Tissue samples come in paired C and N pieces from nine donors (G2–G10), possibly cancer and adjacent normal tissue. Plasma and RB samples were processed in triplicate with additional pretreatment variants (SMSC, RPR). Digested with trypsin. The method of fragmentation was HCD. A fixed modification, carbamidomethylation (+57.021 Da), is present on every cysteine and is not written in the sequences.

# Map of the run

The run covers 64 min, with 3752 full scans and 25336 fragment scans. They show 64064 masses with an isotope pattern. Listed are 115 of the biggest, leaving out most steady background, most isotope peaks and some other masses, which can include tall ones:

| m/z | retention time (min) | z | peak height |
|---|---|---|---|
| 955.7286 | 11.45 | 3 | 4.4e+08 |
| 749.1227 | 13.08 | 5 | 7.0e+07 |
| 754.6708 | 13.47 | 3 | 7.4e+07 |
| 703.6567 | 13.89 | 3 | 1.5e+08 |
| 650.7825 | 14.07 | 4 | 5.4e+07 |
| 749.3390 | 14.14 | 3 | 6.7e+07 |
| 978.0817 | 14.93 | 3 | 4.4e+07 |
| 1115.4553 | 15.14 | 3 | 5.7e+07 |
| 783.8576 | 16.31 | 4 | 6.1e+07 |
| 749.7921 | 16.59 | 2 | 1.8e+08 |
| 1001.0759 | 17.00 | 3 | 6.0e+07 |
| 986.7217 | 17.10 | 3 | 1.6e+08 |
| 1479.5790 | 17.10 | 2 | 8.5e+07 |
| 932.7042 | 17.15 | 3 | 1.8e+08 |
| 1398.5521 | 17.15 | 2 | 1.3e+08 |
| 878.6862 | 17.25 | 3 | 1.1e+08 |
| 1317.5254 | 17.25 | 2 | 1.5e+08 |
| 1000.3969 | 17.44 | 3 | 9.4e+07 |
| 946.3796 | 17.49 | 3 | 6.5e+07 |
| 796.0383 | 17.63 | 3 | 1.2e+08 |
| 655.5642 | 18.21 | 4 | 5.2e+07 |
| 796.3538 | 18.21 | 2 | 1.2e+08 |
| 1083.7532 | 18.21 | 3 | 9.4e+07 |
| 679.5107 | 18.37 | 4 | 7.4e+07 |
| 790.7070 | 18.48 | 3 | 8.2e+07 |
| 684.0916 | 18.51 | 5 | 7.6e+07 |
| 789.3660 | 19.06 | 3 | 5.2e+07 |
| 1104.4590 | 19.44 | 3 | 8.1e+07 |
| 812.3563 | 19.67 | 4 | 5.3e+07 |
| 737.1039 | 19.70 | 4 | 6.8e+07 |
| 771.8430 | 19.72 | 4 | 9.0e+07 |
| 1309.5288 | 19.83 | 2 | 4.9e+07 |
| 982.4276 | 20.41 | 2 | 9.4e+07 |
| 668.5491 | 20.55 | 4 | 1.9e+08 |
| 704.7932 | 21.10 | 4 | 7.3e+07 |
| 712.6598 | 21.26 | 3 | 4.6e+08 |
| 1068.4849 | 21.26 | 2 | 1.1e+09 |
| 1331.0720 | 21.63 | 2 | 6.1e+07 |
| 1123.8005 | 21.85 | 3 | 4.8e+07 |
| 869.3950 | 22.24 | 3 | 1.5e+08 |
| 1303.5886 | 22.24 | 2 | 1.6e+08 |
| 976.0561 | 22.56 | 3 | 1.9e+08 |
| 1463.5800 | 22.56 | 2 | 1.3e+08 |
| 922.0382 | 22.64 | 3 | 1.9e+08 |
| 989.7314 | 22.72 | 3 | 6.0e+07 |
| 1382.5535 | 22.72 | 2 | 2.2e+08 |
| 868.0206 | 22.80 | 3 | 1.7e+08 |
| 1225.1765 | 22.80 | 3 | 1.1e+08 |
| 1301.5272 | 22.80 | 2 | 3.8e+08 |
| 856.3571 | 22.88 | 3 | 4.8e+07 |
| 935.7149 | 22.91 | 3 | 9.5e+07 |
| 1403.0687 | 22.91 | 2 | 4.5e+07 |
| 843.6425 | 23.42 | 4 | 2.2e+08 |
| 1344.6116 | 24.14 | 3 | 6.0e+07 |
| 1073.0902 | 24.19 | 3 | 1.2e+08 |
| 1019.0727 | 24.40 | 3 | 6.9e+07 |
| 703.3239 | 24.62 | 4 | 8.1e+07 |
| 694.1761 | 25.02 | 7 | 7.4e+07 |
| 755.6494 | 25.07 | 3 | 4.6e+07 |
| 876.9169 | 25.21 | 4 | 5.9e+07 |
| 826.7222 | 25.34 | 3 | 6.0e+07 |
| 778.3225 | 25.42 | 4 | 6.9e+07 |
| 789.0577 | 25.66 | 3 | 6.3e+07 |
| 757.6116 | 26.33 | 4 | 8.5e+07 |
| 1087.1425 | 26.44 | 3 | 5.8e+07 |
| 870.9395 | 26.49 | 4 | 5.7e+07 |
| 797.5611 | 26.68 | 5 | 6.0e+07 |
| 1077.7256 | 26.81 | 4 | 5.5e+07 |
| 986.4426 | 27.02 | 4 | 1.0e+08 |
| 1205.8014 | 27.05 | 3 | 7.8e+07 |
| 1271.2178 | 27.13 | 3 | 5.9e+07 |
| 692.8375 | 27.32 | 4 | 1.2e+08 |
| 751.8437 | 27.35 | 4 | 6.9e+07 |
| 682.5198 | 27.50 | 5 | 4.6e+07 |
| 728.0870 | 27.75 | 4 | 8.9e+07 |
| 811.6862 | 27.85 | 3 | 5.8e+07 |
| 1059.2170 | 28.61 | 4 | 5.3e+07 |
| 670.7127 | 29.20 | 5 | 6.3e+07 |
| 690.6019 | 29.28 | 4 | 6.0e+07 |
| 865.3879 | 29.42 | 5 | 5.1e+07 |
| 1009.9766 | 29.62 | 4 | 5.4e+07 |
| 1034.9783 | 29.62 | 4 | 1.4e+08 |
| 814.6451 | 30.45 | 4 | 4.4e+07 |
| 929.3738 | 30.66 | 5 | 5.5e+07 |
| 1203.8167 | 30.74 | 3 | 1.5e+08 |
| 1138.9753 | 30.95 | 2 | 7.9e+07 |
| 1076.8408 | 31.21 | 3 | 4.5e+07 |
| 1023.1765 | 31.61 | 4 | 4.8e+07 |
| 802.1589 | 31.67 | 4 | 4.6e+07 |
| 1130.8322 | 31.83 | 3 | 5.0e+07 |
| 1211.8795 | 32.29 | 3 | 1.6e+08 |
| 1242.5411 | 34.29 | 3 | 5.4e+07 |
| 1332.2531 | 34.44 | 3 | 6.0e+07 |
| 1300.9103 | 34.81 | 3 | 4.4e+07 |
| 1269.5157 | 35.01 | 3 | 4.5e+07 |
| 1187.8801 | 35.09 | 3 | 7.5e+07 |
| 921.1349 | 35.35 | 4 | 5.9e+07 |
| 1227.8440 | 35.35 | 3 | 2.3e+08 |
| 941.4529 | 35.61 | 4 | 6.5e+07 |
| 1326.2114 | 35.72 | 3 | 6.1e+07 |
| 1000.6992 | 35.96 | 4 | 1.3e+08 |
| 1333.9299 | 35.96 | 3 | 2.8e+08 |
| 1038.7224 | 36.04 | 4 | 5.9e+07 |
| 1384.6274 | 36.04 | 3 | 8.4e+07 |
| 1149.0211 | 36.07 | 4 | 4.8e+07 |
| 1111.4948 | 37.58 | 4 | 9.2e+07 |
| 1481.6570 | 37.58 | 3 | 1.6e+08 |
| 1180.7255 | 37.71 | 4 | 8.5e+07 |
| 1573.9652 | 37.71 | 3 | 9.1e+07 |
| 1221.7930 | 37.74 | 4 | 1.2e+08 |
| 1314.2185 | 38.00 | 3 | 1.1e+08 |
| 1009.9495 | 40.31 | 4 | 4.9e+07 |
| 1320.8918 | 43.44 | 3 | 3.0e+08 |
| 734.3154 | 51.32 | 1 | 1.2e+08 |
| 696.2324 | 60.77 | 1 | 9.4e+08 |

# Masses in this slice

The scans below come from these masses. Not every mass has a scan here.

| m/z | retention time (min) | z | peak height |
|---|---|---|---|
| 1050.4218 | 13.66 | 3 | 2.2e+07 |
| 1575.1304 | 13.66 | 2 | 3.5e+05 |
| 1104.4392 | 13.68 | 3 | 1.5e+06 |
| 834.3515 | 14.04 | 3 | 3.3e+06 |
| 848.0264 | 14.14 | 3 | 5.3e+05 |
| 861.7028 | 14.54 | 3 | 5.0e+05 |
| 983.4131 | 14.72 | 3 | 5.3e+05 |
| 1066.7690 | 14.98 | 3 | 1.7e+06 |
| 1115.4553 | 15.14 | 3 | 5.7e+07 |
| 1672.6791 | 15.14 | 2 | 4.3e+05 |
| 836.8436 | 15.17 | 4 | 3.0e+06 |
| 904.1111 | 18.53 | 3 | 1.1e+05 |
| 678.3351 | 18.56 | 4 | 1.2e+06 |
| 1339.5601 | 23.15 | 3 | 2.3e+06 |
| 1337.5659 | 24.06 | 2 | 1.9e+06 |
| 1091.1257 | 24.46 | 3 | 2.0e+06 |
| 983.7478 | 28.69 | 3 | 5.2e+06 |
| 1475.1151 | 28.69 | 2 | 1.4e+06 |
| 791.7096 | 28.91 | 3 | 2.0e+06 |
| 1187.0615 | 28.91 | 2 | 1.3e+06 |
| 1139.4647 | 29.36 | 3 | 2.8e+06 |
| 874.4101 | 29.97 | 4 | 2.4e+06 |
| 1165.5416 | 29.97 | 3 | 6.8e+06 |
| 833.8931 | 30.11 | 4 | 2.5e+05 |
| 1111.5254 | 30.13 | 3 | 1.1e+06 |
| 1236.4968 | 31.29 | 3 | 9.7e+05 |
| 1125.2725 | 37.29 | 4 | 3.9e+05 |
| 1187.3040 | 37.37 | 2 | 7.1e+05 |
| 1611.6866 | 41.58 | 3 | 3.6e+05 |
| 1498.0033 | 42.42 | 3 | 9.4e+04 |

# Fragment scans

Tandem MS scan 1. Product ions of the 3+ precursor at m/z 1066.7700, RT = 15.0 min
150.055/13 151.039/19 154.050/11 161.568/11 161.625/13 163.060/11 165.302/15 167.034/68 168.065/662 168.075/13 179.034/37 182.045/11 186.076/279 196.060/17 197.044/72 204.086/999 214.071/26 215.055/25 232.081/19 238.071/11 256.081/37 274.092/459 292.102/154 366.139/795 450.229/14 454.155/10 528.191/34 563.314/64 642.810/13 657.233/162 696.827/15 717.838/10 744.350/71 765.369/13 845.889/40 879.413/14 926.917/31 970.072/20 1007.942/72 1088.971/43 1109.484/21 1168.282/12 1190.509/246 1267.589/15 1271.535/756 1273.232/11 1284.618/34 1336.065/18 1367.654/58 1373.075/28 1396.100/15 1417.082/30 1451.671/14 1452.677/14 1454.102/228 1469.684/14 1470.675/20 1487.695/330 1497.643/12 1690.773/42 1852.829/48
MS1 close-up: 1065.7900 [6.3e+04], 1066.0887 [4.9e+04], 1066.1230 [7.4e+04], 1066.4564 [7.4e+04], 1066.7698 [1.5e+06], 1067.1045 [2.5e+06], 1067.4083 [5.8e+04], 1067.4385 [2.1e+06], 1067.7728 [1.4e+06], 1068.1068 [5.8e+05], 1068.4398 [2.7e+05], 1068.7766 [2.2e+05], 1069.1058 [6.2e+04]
Ions assigned: 204.09 HexNAc, 366.14 HexHexNAc, 168.07 HexNAc-2H2O, 274.09 NeuAc-H2O, 1487.70 Y1, 186.08 HexNAc-H2O, 657.23 HexHexNAcNeuAc, 292.10 NeuAc, 1007.94 Y4 2+, 744.35 Y1 2+, 563.31 y(5), 1852.83 Y3, 1088.97 Y5 2+, 1690.77 Y2, 845.89 Y2 2+, 528.19 Hex2HexNAc, 1284.62 Y0, 926.92 Y3 2+, 879.41 y(8), 450.23 y(4), 642.81 Y0 2+, 765.37 y(7)
Assignment: YKN(+1913.68)NSDISSTR (probable, 90%)

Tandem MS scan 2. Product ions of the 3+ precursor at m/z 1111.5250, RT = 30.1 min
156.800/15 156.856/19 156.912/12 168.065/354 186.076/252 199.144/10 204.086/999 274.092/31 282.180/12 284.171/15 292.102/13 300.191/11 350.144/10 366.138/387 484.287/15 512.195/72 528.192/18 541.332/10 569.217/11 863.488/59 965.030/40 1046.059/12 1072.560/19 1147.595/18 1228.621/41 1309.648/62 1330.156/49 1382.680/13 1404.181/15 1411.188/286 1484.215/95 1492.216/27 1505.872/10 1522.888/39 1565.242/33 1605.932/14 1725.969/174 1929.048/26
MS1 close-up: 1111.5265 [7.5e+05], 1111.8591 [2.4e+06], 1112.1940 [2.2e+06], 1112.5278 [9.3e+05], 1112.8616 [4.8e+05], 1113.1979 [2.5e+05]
Ions assigned: 204.09 HexNAc, 366.14 HexHexNAc, 168.07 HexNAc-2H2O, 186.08 HexNAc-H2O, 1725.97 Y1, 512.20 HexHexNAcFuc, 863.49 Y1 2+, 965.03 Y2 2+, 1522.89 Y0, 1929.05 Y2, 528.19 Hex2HexNAc, 484.29 y(4), 284.17 y(2), 282.18 b(3)-H2O, 1046.06 Y3 2+, 300.19 b(3), 541.33 b(6), 199.14 b(2)
Assignment: VVTVAALGTNISIHK plus an N-glycan near 1810 Da; its composition is open (probable, 90%)

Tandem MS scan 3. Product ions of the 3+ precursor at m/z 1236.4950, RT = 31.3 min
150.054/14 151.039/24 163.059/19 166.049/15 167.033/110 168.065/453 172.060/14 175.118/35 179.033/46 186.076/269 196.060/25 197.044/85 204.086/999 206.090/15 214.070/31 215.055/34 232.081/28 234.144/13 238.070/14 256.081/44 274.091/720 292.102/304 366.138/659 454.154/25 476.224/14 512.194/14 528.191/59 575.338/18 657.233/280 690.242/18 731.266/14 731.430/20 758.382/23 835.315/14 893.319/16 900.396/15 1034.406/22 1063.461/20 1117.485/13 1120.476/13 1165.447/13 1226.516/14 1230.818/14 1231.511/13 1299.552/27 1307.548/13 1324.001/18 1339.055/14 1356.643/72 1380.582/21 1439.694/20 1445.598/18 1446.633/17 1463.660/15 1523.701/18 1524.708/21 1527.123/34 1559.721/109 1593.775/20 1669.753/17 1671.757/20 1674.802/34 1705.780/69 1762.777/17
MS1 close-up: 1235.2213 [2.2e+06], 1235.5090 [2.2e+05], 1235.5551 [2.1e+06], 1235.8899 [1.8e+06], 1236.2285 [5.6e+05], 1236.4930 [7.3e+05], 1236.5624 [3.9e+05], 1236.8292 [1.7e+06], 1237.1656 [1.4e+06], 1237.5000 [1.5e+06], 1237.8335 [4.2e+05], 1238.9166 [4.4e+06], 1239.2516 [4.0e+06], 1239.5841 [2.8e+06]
Ions assigned: 204.09 HexNAc, 274.09 NeuAc-H2O, 366.14 HexHexNAc, 168.07 HexNAc-2H2O, 292.10 NeuAc, 657.23 HexHexNAcNeuAc, 186.08 HexNAc-H2O, 1559.72 Y1, 1356.64 Y0, 1705.78 Y1+Fuc, 528.19 Hex2HexNAc, 731.43 y(7), 575.34 y(5), 1762.78 Y2, 512.19 HexHexNAcFuc, 234.14 y(2)
Assignment: N(+2350.83)CTSYGVLDISK (probable, 90%)

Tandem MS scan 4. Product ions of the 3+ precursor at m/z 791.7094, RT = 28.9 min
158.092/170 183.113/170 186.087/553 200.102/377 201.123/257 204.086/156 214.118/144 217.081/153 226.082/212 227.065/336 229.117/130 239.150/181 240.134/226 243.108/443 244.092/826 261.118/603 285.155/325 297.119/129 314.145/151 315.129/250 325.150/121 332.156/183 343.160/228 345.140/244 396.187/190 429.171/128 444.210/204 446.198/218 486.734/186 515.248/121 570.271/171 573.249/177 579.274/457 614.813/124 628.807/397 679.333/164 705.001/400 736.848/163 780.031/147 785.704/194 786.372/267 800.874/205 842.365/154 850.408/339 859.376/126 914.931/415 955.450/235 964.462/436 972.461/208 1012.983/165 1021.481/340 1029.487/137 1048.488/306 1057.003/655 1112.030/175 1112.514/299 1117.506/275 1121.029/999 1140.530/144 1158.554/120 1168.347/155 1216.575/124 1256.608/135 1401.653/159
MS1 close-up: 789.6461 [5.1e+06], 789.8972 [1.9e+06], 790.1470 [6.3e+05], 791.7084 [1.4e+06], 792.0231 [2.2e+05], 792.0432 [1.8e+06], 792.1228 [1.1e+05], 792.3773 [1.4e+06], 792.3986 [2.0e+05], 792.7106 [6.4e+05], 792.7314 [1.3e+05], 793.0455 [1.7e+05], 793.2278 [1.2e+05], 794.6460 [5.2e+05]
Ions assigned: 1121.03 b(20) 2+, 244.09 y(2)-NH3, 1057.00 b(19) 2+, 261.12 y(2), 186.09 GQ internal, 579.27 b(10) 2+, 243.11 y(2)-H2O, 964.46 b(17) 2+, 914.93 b(16) 2+, 628.81 b(11) 2+, 200.10 AQ internal, 1021.48 b(18) 2+, 850.41 b(15) 2+, 285.16 GQV internal, 1048.49 b(19)-NH3 2+, 1112.51 b(20)-NH3 2+, 1117.51 y(10), 201.12 SL internal, 315.13 y(3)-NH3, 345.14 TDQ internal, 343.16 DQV internal, 240.13 b(2)-NH3, 446.20 y(4), 972.46 b(8), 800.87 b(14) 2+, 444.21 QVTD internal, 785.70 p-H2O 3+, 486.73 b(8) 2+, 332.16 y(3), 239.15 b(2)-H2O, 1112.03 b(20)-H2O 2+, 570.27 b(10)-H2O 2+, 158.09 GQ-CO internal, 183.11 SL-H2O internal, 679.33 b(12) 2+, 736.85 b(13) 2+, 1401.65 y(13), 217.08 ES internal, 314.15 y(3)-H2O, 214.12 VN internal, 1029.49 b(9), 1256.61 b(11), 229.12 VE internal, 429.17 y(4)-NH3, 859.38 b(7), 1216.58 y(11), 515.25 b(9) 2+
Assignment: QKQEEESLGQVTDQVEVNAQN (secure, 99%)

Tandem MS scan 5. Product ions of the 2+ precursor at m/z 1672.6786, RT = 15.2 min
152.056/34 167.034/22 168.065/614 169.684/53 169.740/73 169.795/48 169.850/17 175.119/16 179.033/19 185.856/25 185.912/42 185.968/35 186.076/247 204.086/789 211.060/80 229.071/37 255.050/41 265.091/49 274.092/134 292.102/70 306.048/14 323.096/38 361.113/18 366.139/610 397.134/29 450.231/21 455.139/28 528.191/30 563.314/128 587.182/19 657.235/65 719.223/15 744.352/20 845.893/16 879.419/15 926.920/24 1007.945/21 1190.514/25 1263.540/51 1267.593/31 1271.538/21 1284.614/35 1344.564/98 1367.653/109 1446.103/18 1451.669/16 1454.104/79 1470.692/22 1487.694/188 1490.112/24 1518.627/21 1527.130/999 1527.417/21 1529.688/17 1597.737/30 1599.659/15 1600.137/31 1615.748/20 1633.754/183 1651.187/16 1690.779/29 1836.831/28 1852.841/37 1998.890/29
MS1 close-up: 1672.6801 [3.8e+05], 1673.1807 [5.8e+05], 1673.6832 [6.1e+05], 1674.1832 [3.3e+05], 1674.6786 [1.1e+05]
Ions assigned: 204.09 HexNAc, 168.07 HexNAc-2H2O, 366.14 HexHexNAc, 186.08 HexNAc-H2O, 1487.69 Y1, 1633.75 Y1+Fuc, 274.09 NeuAc-H2O, 563.31 y(5), 292.10 NeuAc, 657.24 HexHexNAcNeuAc, 1852.84 Y3, 1284.61 Y0, 528.19 Hex2HexNAc, 1690.78 Y2, 1836.83 Y2+Fuc, 926.92 Y3 2+, 450.23 y(4), 1007.95 Y4 2+, 744.35 Y1 2+, 845.89 Y2 2+, 175.12 y(1), 879.42 y(8)
Assignment: YKN(+2059.73)NSDISSTR (probable, 90%)

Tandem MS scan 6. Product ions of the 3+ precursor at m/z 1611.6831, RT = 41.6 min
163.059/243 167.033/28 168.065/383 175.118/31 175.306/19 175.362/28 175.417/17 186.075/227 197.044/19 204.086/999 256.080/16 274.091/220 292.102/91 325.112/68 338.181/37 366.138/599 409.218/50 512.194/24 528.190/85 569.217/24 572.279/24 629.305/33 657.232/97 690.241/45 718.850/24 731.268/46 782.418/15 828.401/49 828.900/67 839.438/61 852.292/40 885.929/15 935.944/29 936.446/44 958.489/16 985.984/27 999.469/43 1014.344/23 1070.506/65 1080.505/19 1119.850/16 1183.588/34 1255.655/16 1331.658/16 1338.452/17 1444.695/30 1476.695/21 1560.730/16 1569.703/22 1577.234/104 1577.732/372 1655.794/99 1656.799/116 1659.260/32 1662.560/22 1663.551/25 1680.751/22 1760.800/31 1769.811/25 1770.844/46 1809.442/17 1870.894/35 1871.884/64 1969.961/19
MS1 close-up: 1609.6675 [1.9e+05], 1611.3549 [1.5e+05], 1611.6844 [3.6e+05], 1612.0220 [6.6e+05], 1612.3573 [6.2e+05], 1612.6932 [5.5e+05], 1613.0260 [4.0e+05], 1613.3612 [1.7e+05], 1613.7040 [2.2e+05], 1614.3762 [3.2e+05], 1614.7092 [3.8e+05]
Ions assigned: no assignments
Assignment: no peptide assigned

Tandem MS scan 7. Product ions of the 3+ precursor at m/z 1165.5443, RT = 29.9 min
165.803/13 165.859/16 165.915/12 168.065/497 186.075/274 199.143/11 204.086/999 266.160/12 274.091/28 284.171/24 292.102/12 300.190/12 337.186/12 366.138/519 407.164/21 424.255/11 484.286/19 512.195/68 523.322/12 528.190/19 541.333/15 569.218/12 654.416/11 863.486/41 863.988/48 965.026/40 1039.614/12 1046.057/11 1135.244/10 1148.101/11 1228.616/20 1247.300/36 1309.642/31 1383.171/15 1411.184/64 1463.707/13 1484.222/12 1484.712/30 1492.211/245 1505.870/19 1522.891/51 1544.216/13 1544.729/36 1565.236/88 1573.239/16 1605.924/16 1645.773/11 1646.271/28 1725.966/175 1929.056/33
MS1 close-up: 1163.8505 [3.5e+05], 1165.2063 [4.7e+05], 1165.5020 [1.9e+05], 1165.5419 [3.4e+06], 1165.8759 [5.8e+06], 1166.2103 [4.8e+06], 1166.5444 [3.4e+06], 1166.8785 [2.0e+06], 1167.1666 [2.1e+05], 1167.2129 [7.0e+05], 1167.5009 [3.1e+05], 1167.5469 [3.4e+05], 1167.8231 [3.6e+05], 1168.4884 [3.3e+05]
Ions assigned: 204.09 HexNAc, 366.14 HexHexNAc, 168.07 HexNAc-2H2O, 186.08 HexNAc-H2O, 1725.97 Y1, 512.20 HexHexNAcFuc, 1522.89 Y0, 863.99 Y1 2+ isotope, 863.49 Y1 2+, 965.03 Y2 2+, 1929.06 Y2, 284.17 y(2), 484.29 y(4), 528.19 Hex2HexNAc, 541.33 b(6), 523.32 b(6)-H2O, 1039.61 b(11), 266.16 y(2)-H2O, 300.19 b(3), 1046.06 Y3 2+, 199.14 b(2), 654.42 b(7)
Assignment: VVTVAALGTNISIHK with an N-glycan of about 1972 Da, composition not settled (probable, 90%)

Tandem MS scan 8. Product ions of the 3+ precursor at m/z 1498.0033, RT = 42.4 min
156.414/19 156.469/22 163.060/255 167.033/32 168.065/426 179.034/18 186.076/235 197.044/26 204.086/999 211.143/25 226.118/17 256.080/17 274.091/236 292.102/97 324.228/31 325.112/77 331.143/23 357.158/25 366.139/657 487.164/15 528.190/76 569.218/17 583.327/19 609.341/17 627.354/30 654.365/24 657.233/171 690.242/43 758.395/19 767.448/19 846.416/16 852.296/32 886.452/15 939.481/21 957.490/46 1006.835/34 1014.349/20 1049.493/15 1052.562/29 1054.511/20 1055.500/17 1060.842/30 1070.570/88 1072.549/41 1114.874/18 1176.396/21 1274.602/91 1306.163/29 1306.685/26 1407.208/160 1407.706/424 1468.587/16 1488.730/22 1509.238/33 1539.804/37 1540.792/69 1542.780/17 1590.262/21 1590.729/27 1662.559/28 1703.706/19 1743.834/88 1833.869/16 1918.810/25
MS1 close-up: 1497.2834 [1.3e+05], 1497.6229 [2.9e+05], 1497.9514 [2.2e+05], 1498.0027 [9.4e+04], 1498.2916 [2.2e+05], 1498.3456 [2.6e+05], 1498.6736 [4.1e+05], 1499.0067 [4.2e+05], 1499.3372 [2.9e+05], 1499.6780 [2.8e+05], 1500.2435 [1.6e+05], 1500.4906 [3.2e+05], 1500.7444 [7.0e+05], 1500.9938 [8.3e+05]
Ions assigned: no assignments
Assignment: no reliable match

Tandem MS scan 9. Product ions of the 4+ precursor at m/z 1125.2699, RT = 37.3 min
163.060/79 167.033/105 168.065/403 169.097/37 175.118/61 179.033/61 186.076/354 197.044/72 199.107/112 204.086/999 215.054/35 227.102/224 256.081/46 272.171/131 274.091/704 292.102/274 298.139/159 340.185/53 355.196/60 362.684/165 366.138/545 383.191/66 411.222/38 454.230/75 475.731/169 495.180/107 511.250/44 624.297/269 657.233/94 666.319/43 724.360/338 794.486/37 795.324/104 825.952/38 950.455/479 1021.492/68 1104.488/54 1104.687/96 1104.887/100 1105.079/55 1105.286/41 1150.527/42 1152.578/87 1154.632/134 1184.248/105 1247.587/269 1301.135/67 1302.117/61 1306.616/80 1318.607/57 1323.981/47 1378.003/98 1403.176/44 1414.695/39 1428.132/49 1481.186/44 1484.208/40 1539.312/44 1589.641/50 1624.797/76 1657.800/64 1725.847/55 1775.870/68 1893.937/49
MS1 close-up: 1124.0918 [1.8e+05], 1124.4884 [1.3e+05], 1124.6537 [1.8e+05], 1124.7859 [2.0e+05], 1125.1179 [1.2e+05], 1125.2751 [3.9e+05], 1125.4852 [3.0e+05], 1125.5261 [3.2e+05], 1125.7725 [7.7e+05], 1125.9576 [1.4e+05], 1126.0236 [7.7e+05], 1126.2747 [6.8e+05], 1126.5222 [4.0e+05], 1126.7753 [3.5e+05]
Ions assigned: no assignments
Assignment: no confident match

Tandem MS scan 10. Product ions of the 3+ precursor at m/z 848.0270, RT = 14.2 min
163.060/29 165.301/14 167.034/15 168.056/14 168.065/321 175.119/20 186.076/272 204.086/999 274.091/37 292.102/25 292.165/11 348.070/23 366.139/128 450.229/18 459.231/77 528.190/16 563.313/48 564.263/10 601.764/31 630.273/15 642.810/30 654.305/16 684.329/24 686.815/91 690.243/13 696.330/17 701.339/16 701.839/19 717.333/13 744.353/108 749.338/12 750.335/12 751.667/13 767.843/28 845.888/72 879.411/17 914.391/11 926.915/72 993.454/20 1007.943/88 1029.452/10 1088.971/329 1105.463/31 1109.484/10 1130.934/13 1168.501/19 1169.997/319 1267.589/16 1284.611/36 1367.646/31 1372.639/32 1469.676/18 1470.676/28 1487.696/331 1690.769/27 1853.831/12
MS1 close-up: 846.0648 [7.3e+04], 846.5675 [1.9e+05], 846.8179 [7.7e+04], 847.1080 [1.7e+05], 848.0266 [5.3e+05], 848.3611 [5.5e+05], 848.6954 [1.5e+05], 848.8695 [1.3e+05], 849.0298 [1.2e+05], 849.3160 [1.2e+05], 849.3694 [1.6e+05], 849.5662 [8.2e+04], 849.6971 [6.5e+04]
Ions assigned: 204.09 HexNAc, 1487.70 Y1, 1088.97 Y5 2+, 168.07 HexNAc-2H2O, 186.08 HexNAc-H2O, 366.14 HexHexNAc, 744.35 Y1 2+, 1007.94 Y4 2+, 845.89 Y2 2+, 926.92 Y3 2+, 563.31 y(5), 1284.61 Y0, 642.81 Y0 2+, 1690.77 Y2, 993.45 y(9), 175.12 y(1), 450.23 y(4), 879.41 y(8), 528.19 Hex2HexNAc, 292.17 b(2), 564.26 Y2 3+
Assignment: YKNNSDISSTR with an N-glycan of about 1257 Da, composition not settled (probable, 90%)

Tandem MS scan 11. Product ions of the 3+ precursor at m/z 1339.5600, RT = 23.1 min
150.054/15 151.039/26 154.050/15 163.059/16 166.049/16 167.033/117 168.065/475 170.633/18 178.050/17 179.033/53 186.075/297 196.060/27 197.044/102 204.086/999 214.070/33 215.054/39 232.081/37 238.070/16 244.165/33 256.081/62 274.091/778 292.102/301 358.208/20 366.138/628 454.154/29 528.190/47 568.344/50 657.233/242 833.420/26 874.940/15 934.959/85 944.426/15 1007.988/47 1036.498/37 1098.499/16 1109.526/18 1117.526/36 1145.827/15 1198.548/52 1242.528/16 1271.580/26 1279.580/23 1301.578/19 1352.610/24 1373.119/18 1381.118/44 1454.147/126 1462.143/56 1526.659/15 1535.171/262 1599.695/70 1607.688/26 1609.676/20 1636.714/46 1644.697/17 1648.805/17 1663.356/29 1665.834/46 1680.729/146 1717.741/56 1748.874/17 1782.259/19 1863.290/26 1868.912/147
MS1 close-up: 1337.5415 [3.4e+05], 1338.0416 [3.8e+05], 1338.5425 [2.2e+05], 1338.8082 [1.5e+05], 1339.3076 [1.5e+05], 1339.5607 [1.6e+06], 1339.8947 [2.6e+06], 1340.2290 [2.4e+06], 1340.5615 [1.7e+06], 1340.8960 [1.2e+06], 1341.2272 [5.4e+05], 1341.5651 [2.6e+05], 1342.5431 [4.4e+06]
Ions assigned: 204.09 HexNAc, 274.09 NeuAc-H2O, 366.14 HexHexNAc, 168.07 HexNAc-2H2O, 292.10 NeuAc, 186.08 HexNAc-H2O, 657.23 HexHexNAcNeuAc, 1868.91 Y1, 934.96 Y1 2+, 1198.55 Y4 2+, 568.34 y(5), 1007.99 Y1+Fuc 2+, 528.19 Hex2HexNAc, 1665.83 Y0, 1036.50 Y2 2+, 1117.53 Y3 2+, 244.17 y(2), 833.42 Y0 2+, 1279.58 Y5 2+, 358.21 y(3), 1109.53 Y2+Fuc 2+, 1098.50 b(10), 944.43 b(9)-NH3
Assignment: VTGLN(+2350.83)CTTNHPINPK (probable, 90%)

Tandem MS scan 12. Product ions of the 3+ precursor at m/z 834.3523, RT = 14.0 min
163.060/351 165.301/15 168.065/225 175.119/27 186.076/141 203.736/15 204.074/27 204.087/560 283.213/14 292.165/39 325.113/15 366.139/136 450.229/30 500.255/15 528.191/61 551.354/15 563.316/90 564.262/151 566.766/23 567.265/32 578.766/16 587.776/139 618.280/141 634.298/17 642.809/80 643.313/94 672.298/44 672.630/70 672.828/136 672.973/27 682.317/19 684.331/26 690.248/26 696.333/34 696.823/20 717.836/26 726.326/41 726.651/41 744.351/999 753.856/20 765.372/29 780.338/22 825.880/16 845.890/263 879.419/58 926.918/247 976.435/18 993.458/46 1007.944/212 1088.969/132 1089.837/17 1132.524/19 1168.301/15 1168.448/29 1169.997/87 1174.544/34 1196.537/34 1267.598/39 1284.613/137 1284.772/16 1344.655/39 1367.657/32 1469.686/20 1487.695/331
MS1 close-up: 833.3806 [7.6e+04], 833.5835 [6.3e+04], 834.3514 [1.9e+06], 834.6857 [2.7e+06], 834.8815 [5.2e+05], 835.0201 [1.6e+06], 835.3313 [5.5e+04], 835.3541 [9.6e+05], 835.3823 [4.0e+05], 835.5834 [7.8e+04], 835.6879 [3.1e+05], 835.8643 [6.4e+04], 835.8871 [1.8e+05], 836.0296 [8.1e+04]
Ions assigned: 744.35 Y1 2+, 204.09 HexNAc, 1487.70 Y1, 845.89 Y2 2+, 926.92 Y3 2+, 168.07 HexNAc-2H2O, 1007.94 Y4 2+, 564.26 Y2 3+, 618.28 Y3 3+, 186.08 HexNAc-H2O, 1284.61 Y0, 366.14 HexHexNAc, 1088.97 Y5 2+, 643.31 Y0 2+ isotope, 563.32 y(5), 642.81 Y0 2+, 672.63 Y4 3+ isotope, 528.19 Hex2HexNAc, 879.42 y(8), 993.46 y(9), 672.30 Y4 3+, 726.33 Y5 3+, 292.17 b(2), 450.23 y(4), 765.37 y(7), 175.12 y(1), 976.44 y(9)-NH3
Assignment: YKN(+1216.42)NSDISSTR (probable, 90%)

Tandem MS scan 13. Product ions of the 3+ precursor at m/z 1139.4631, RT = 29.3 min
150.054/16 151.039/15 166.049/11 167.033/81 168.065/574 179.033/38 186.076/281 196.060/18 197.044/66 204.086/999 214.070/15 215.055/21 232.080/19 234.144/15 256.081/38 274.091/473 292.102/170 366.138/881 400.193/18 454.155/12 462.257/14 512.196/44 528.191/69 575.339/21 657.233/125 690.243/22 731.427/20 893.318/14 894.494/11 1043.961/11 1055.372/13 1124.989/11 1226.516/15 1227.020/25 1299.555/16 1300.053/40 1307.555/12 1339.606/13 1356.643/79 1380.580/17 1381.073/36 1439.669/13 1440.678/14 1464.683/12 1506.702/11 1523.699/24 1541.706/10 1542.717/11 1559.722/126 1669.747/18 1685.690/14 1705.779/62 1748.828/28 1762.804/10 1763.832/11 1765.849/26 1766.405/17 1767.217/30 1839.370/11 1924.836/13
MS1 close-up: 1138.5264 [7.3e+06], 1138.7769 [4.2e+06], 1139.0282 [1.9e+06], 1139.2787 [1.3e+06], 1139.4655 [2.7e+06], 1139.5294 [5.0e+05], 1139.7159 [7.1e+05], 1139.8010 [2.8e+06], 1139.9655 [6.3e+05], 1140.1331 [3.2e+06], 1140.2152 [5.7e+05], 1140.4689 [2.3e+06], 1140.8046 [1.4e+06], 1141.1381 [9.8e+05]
Ions assigned: 204.09 HexNAc, 366.14 HexHexNAc, 168.07 HexNAc-2H2O, 274.09 NeuAc-H2O, 186.08 HexNAc-H2O, 292.10 NeuAc, 1559.72 Y1, 657.23 HexHexNAcNeuAc, 1356.64 Y0, 528.19 Hex2HexNAc, 1705.78 Y1+Fuc, 512.20 HexHexNAcFuc, 575.34 y(5), 731.43 y(7), 234.14 y(2), 462.26 y(4), 1924.84 Y3, 1043.96 Y4 2+, 1124.99 Y5 2+, 894.49 y(8), 1762.80 Y2
Assignment: N(+2059.73)CTSYGVLDISK (probable, 90%)

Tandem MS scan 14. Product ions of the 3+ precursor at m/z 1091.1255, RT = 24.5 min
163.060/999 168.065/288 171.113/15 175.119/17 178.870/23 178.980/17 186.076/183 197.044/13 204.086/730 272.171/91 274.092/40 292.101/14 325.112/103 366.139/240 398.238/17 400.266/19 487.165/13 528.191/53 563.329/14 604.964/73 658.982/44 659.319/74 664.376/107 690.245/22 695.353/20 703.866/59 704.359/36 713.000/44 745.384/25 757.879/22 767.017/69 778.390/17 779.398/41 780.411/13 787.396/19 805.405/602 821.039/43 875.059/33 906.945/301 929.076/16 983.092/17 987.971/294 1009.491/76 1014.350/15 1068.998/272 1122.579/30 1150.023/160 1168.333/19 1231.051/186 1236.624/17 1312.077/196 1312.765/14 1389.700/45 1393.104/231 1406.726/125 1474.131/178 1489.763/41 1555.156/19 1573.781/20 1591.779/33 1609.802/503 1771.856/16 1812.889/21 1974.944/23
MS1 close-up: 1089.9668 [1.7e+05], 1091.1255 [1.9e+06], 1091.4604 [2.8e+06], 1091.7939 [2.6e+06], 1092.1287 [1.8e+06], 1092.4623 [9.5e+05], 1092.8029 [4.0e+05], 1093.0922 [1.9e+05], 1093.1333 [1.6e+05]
Ions assigned: 204.09 HexNAc, 805.41 Y1 2+, 1609.80 Y1, 906.95 Y2 2+, 987.97 Y3 2+, 168.07 HexNAc-2H2O, 1069.00 Y4 2+, 366.14 HexHexNAc, 186.08 HexNAc-H2O, 1150.02 Y5 2+, 1406.73 Y0, 664.38 y(5), 272.17 y(2), 1009.49 y(8), 659.32 Y3 3+ isotope, 604.96 Y2 3+, 767.02 Y5 3+, 703.87 Y0 2+, 528.19 Hex2HexNAc, 713.00 Y4 3+, 658.98 Y3 3+, 779.40 y(6), 1122.58 y(9), 1974.94 Y3, 1812.89 Y2, 400.27 y(3), 175.12 y(1), 398.24 b(4), 1236.62 y(10), 171.11 b(2), 563.33 y(4)
Assignment: GLNLTEDTYKPR plus an N-glycan near 1865 Da; its composition is open (probable, 90%)

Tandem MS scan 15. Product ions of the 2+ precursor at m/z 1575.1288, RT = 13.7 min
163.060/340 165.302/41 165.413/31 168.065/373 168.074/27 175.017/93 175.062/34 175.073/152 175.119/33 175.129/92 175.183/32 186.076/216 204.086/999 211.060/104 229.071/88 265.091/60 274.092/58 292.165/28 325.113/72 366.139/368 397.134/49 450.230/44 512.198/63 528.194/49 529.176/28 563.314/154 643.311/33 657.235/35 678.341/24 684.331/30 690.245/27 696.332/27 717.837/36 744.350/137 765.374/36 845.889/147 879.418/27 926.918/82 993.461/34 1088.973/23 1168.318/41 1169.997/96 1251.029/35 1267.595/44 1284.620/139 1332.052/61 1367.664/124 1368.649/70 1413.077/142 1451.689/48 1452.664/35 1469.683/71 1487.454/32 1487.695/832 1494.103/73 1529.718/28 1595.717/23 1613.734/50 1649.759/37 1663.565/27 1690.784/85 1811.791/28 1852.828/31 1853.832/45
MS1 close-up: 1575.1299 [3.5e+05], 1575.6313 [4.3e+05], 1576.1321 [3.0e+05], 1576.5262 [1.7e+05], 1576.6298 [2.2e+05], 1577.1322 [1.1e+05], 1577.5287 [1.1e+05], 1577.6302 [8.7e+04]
Ions assigned: 204.09 HexNAc, 1487.70 Y1, 168.07 HexNAc-2H2O, 366.14 HexHexNAc, 186.08 HexNAc-H2O, 563.31 y(5), 175.07 SS internal, 845.89 Y2 2+, 1284.62 Y0, 744.35 Y1 2+, 1690.78 Y2, 926.92 Y3 2+, 528.19 Hex2HexNAc, 1853.83 Y3 isotope, 450.23 y(4), 765.37 y(7), 993.46 y(9), 175.12 y(1), 1852.83 Y3, 292.17 b(2), 879.42 y(8), 678.34 y(6), 1088.97 Y5 2+
Assignment: YKNNSDISSTR carrying about 1865 Da of N-glycan of unsettled composition (probable, 90%)

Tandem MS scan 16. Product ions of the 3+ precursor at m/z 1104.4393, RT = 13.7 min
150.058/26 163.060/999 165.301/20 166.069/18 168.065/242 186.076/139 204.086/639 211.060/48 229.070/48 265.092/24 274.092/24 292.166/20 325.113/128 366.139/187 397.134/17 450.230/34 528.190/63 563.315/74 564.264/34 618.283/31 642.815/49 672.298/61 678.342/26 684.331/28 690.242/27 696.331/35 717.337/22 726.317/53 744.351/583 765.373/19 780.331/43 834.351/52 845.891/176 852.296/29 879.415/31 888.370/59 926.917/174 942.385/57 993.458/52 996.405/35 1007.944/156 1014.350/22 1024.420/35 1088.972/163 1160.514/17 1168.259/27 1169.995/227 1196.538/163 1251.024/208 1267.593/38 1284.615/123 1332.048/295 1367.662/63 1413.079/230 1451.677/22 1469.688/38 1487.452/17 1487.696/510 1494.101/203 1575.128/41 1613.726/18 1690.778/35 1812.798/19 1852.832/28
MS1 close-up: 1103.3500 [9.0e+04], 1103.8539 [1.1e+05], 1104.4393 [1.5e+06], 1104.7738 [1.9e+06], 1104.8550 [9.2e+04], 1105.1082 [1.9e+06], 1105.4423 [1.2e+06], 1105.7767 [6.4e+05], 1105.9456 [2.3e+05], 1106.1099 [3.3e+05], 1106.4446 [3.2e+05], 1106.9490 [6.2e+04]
Ions assigned: 204.09 HexNAc, 744.35 Y1 2+, 1487.70 Y1, 168.07 HexNAc-2H2O, 366.14 HexHexNAc, 845.89 Y2 2+, 926.92 Y3 2+, 1088.97 Y5 2+, 1007.94 Y4 2+, 186.08 HexNAc-H2O, 1284.62 Y0, 563.32 y(5), 528.19 Hex2HexNAc, 672.30 Y4 3+, 726.32 Y5 3+, 993.46 y(9), 642.82 Y0 2+, 1690.78 Y2, 450.23 y(4), 564.26 Y2 3+, 618.28 Y3 3+, 879.42 y(8), 1852.83 Y3, 678.34 y(6), 292.17 b(2), 765.37 y(7)
Assignment: YKN(+2026.69)NSDISSTR (probable, 90%)

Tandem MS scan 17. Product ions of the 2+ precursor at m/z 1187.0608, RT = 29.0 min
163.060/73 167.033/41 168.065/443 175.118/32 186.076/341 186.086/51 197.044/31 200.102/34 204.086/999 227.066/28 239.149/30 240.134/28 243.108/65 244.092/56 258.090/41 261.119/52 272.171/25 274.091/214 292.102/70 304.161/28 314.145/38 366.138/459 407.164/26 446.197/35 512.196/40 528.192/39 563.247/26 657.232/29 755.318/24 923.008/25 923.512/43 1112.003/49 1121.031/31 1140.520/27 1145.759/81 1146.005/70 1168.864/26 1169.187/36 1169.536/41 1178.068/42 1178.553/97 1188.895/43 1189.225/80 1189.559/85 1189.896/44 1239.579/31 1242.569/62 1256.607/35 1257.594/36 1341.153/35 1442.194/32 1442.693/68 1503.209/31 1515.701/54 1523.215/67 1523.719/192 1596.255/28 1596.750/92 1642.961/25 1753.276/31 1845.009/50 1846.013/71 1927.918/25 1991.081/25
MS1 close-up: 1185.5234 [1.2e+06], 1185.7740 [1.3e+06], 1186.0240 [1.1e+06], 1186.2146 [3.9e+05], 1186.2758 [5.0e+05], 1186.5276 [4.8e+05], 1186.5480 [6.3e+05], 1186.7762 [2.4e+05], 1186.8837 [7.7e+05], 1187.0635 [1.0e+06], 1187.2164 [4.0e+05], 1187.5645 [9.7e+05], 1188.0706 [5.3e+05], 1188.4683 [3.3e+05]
The same neutral mass as scan 4, in a different charge state and at about the same time. Shared peaks include that scan's b(11), b(20) 2+, y(2) and y(4).
Ions assigned: 1178.55 p-NH3 2+, 243.11 y(2)-H2O, 244.09 y(2)-NH3, 261.12 y(2), 314.15 y(3)-H2O, 446.20 y(4), 1256.61 b(11), 1239.58 b(11)-NH3, 1121.03 b(20) 2+, 239.15 b(2)-H2O, 240.13 b(2)-NH3, 1140.52 b(10)-NH3, 1927.92 b(17), 755.32 b(6)-NH3
Assignment: QKQEEESLGQVTDQVEVNAQN (uncertain, 60%)

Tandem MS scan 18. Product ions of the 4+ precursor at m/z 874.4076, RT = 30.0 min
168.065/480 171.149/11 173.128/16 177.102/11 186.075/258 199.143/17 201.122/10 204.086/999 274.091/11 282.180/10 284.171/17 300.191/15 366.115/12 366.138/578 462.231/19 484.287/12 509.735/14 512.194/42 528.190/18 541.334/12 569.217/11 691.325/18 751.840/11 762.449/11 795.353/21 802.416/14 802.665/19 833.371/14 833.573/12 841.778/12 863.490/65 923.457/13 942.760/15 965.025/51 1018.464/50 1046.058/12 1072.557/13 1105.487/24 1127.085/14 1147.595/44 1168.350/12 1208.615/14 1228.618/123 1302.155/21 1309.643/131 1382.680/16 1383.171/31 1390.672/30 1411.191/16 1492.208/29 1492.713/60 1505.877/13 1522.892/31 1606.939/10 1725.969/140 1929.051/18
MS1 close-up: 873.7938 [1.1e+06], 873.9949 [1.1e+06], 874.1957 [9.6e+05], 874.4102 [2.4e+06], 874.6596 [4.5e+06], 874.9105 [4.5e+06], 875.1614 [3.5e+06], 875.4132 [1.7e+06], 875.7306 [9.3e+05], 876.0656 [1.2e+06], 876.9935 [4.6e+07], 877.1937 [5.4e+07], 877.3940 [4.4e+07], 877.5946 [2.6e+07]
Ions assigned: 204.09 HexNAc, 366.14 HexHexNAc, 168.07 HexNAc-2H2O, 186.08 HexNAc-H2O, 1725.97 Y1, 863.49 Y1 2+, 965.03 Y2 2+, 512.19 HexHexNAcFuc, 1522.89 Y0, 528.19 Hex2HexNAc, 1929.05 Y2, 284.17 y(2), 199.14 b(2), 173.13 VT-CO internal, 300.19 b(3), 1127.09 Y4 2+, 1046.06 Y3 2+, 484.29 y(4), 541.33 b(6), 171.15 a(2), 282.18 b(3)-H2O, 201.12 VT internal
Assignment: VVTVAALGTN(+1971.72)ISIHK (probable, 90%)

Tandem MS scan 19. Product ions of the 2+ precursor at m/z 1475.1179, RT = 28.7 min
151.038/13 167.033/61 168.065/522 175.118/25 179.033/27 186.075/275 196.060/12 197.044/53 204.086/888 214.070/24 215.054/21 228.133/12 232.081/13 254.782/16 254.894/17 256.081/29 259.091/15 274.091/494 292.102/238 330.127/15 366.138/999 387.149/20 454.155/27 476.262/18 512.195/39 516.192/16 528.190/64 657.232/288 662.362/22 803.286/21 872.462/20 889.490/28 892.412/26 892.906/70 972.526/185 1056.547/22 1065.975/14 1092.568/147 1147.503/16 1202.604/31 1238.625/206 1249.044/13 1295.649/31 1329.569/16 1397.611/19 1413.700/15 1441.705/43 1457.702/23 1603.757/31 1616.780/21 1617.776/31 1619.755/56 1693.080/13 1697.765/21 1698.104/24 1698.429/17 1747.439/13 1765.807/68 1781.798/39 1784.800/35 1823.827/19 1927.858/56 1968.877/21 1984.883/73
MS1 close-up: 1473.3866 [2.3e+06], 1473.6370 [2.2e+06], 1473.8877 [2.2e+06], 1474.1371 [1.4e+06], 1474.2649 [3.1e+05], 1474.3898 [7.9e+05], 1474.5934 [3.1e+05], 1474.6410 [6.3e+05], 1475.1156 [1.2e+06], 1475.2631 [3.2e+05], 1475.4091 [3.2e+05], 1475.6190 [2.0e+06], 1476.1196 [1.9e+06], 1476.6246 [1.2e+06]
Ions assigned: 366.14 HexHexNAc, 204.09 HexNAc, 168.07 HexNAc-2H2O, 274.09 NeuAc-H2O, 657.23 HexHexNAcNeuAc, 186.08 HexNAc-H2O, 292.10 NeuAc, 1238.63 Y1+Fuc, 1092.57 Y1, 528.19 Hex2HexNAc, 1619.76 Y4, 1441.71 Y2+Fuc, 1781.80 Y5, 512.20 HexHexNAcFuc, 1295.65 Y2, 889.49 Y0, 175.12 y(1), 1457.70 Y3, 662.36 y(6), 476.26 y(4), 228.13 b(2)
Assignment: N(+2059.73)ISVMLGR (probable, 90%)

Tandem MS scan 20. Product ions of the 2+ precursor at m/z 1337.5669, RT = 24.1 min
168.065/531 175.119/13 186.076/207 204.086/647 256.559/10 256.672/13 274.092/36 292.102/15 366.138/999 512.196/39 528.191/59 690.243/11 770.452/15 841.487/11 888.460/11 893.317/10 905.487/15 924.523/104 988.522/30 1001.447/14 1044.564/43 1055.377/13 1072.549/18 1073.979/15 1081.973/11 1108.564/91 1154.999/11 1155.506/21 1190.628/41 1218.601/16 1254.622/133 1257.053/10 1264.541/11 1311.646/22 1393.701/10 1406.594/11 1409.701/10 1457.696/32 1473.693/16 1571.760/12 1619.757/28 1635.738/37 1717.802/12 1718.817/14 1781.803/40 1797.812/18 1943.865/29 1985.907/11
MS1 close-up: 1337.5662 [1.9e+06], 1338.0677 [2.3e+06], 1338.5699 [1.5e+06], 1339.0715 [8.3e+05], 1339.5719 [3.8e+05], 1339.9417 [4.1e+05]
Ions assigned: no assignments
Assignment: none found

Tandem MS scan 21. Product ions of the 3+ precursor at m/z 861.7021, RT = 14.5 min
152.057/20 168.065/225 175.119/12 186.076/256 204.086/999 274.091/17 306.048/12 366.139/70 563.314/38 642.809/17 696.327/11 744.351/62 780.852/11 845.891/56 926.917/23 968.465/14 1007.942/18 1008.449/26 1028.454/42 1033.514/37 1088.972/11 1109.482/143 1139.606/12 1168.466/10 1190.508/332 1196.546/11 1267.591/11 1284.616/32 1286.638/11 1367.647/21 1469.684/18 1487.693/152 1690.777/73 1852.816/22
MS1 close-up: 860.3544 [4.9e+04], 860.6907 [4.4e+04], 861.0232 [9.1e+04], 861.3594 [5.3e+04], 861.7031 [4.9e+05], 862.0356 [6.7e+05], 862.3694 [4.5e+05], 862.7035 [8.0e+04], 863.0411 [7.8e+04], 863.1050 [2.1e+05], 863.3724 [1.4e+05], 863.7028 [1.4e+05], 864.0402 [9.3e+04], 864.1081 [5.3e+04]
Ions assigned: 204.09 HexNAc, 186.08 HexNAc-H2O, 168.07 HexNAc-2H2O, 1487.69 Y1, 1690.78 Y2, 366.14 HexHexNAc, 744.35 Y1 2+, 845.89 Y2 2+, 563.31 y(5), 1284.62 Y0, 1008.45 Y4 2+ isotope, 926.92 Y3 2+, 1852.82 Y3, 1007.94 Y4 2+, 642.81 Y0 2+, 175.12 y(1), 1088.97 Y5 2+
Assignment: YKN(+1298.48)NSDISSTR (probable, 90%)

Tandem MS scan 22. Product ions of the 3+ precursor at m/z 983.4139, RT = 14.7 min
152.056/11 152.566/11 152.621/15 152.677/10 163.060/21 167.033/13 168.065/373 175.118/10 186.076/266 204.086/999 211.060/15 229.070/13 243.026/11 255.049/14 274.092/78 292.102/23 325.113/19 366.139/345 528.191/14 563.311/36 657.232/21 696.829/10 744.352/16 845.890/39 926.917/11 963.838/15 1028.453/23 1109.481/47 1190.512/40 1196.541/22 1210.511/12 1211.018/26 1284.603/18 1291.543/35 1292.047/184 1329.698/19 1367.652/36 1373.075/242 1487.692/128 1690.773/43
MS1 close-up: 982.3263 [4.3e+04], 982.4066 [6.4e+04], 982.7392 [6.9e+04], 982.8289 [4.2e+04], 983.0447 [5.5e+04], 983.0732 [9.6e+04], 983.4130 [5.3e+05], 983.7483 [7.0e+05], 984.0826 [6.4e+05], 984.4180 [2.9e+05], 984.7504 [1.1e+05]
Ions assigned: 204.09 HexNAc, 168.07 HexNAc-2H2O, 366.14 HexHexNAc, 186.08 HexNAc-H2O, 1487.69 Y1, 1690.77 Y2, 845.89 Y2 2+, 563.31 y(5), 1284.60 Y0, 744.35 Y1 2+, 528.19 Hex2HexNAc, 926.92 Y3 2+, 175.12 y(1)
Assignment: YKNNSDISSTR plus an N-glycan near 1664 Da; its composition is open (probable, 90%)

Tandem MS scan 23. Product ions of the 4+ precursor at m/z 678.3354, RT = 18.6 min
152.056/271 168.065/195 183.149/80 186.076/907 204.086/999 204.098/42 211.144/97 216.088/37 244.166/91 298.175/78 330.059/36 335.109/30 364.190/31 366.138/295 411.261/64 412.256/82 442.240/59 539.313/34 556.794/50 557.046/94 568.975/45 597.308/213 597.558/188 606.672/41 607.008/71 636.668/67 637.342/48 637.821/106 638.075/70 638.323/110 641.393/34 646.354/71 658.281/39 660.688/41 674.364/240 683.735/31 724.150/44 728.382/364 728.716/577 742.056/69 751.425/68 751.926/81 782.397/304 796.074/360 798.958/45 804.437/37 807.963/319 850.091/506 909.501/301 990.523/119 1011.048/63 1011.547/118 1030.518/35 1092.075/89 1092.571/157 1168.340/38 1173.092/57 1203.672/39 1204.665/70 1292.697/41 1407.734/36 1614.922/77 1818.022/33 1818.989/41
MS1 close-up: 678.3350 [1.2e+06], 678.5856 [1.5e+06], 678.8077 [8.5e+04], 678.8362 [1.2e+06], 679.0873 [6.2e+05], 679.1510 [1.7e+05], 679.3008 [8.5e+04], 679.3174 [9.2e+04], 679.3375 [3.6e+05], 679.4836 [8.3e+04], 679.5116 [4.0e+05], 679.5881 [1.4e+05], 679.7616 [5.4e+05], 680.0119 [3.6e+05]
Ions assigned: 204.09 HexNAc, 186.08 HexNAc-H2O, 807.96 Y0 2+, 909.50 Y1 2+, 366.14 HexHexNAc, 168.07 HexNAc-2H2O, 211.14 b(2), 244.17 y(2), 412.26 y(4), 751.93 y(14) 2+ isotope, 183.15 a(2), 298.18 y(3)-NH3, 1614.92 Y0, 646.35 y(12) 2+, 607.01 Y1 3+ isotope, 1204.67 y(11), 751.43 y(14) 2+, 411.26 b(4), 637.34 y(12)-H2O 2+, 606.67 Y1 3+, 1203.67 b(11), 641.39 y(6)
Assignment: IPLSPEVTHTKPAPK with O-linked sugar of composition HexNAc3Hex3 (+1095.397 Da); the site is not settled (probable, 90%)

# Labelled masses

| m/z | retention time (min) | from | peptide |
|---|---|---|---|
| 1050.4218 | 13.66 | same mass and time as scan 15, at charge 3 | YKNNSDISSTR, glycosylated (about 1865 Da of glycan, composition uncertain) |
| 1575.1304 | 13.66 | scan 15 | YKNNSDISSTR carrying about 1865 Da of N-glycan of unsettled composition |
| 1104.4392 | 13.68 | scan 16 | YKN(+2026.69)NSDISSTR |
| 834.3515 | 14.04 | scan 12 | YKN(+1216.42)NSDISSTR |
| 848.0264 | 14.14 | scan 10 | YKNNSDISSTR with an N-glycan of about 1257 Da, composition not settled |
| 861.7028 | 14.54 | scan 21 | YKN(+1298.48)NSDISSTR |
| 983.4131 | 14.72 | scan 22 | YKNNSDISSTR carrying about 1664 Da of N-glycan of unsettled composition |
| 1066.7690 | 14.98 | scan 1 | YKN(+1913.68)NSDISSTR |
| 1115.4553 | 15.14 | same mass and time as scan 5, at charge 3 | YKN(+2059.73)NSDISSTR |
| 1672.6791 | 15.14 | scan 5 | YKN(+2059.73)NSDISSTR |
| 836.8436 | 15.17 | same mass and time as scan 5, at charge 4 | YKN(+2059.73)NSDISSTR |
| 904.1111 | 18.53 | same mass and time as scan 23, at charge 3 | IPLSPEVTHTKPAPK with O-linked sugar of composition HexNAc3Hex3 (+1095.397 Da); the site is not settled |
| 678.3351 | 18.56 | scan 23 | IPLSPEVTHTKPAPK with O-linked sugar of composition HexNAc3Hex3 (+1095.397 Da); the site is not settled |
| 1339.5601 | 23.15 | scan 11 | VTGLN(+2350.83)CTTNHPINPK |
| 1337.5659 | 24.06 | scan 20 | unknown |
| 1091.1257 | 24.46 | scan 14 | GLNLTEDTYKPR plus an N-glycan near 1865 Da; its composition is open |
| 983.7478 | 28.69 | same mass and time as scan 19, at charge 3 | N(+2059.73)ISVMLGR |
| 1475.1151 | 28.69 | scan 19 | N(+2059.73)ISVMLGR |
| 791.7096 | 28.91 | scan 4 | QKQEEESLGQVTDQVEVNAQN |
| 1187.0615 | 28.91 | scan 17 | QKQEEESLGQVTDQVEVNAQN (uncertain) |
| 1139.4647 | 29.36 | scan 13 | N(+2059.73)CTSYGVLDISK |
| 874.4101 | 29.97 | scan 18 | VVTVAALGTN(+1971.72)ISIHK |
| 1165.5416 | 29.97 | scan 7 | VVTVAALGTNISIHK, glycosylated (about 1972 Da of glycan, composition uncertain) |
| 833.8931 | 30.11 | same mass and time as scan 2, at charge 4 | VVTVAALGTNISIHK, glycosylated (about 1810 Da of glycan, composition uncertain) |
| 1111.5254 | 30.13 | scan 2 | VVTVAALGTNISIHK plus an N-glycan near 1810 Da; its composition is open |
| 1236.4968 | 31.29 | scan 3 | N(+2350.83)CTSYGVLDISK |
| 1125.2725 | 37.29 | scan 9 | unknown |
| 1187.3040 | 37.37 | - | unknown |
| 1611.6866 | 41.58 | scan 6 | unknown |
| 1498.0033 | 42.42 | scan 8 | unknown |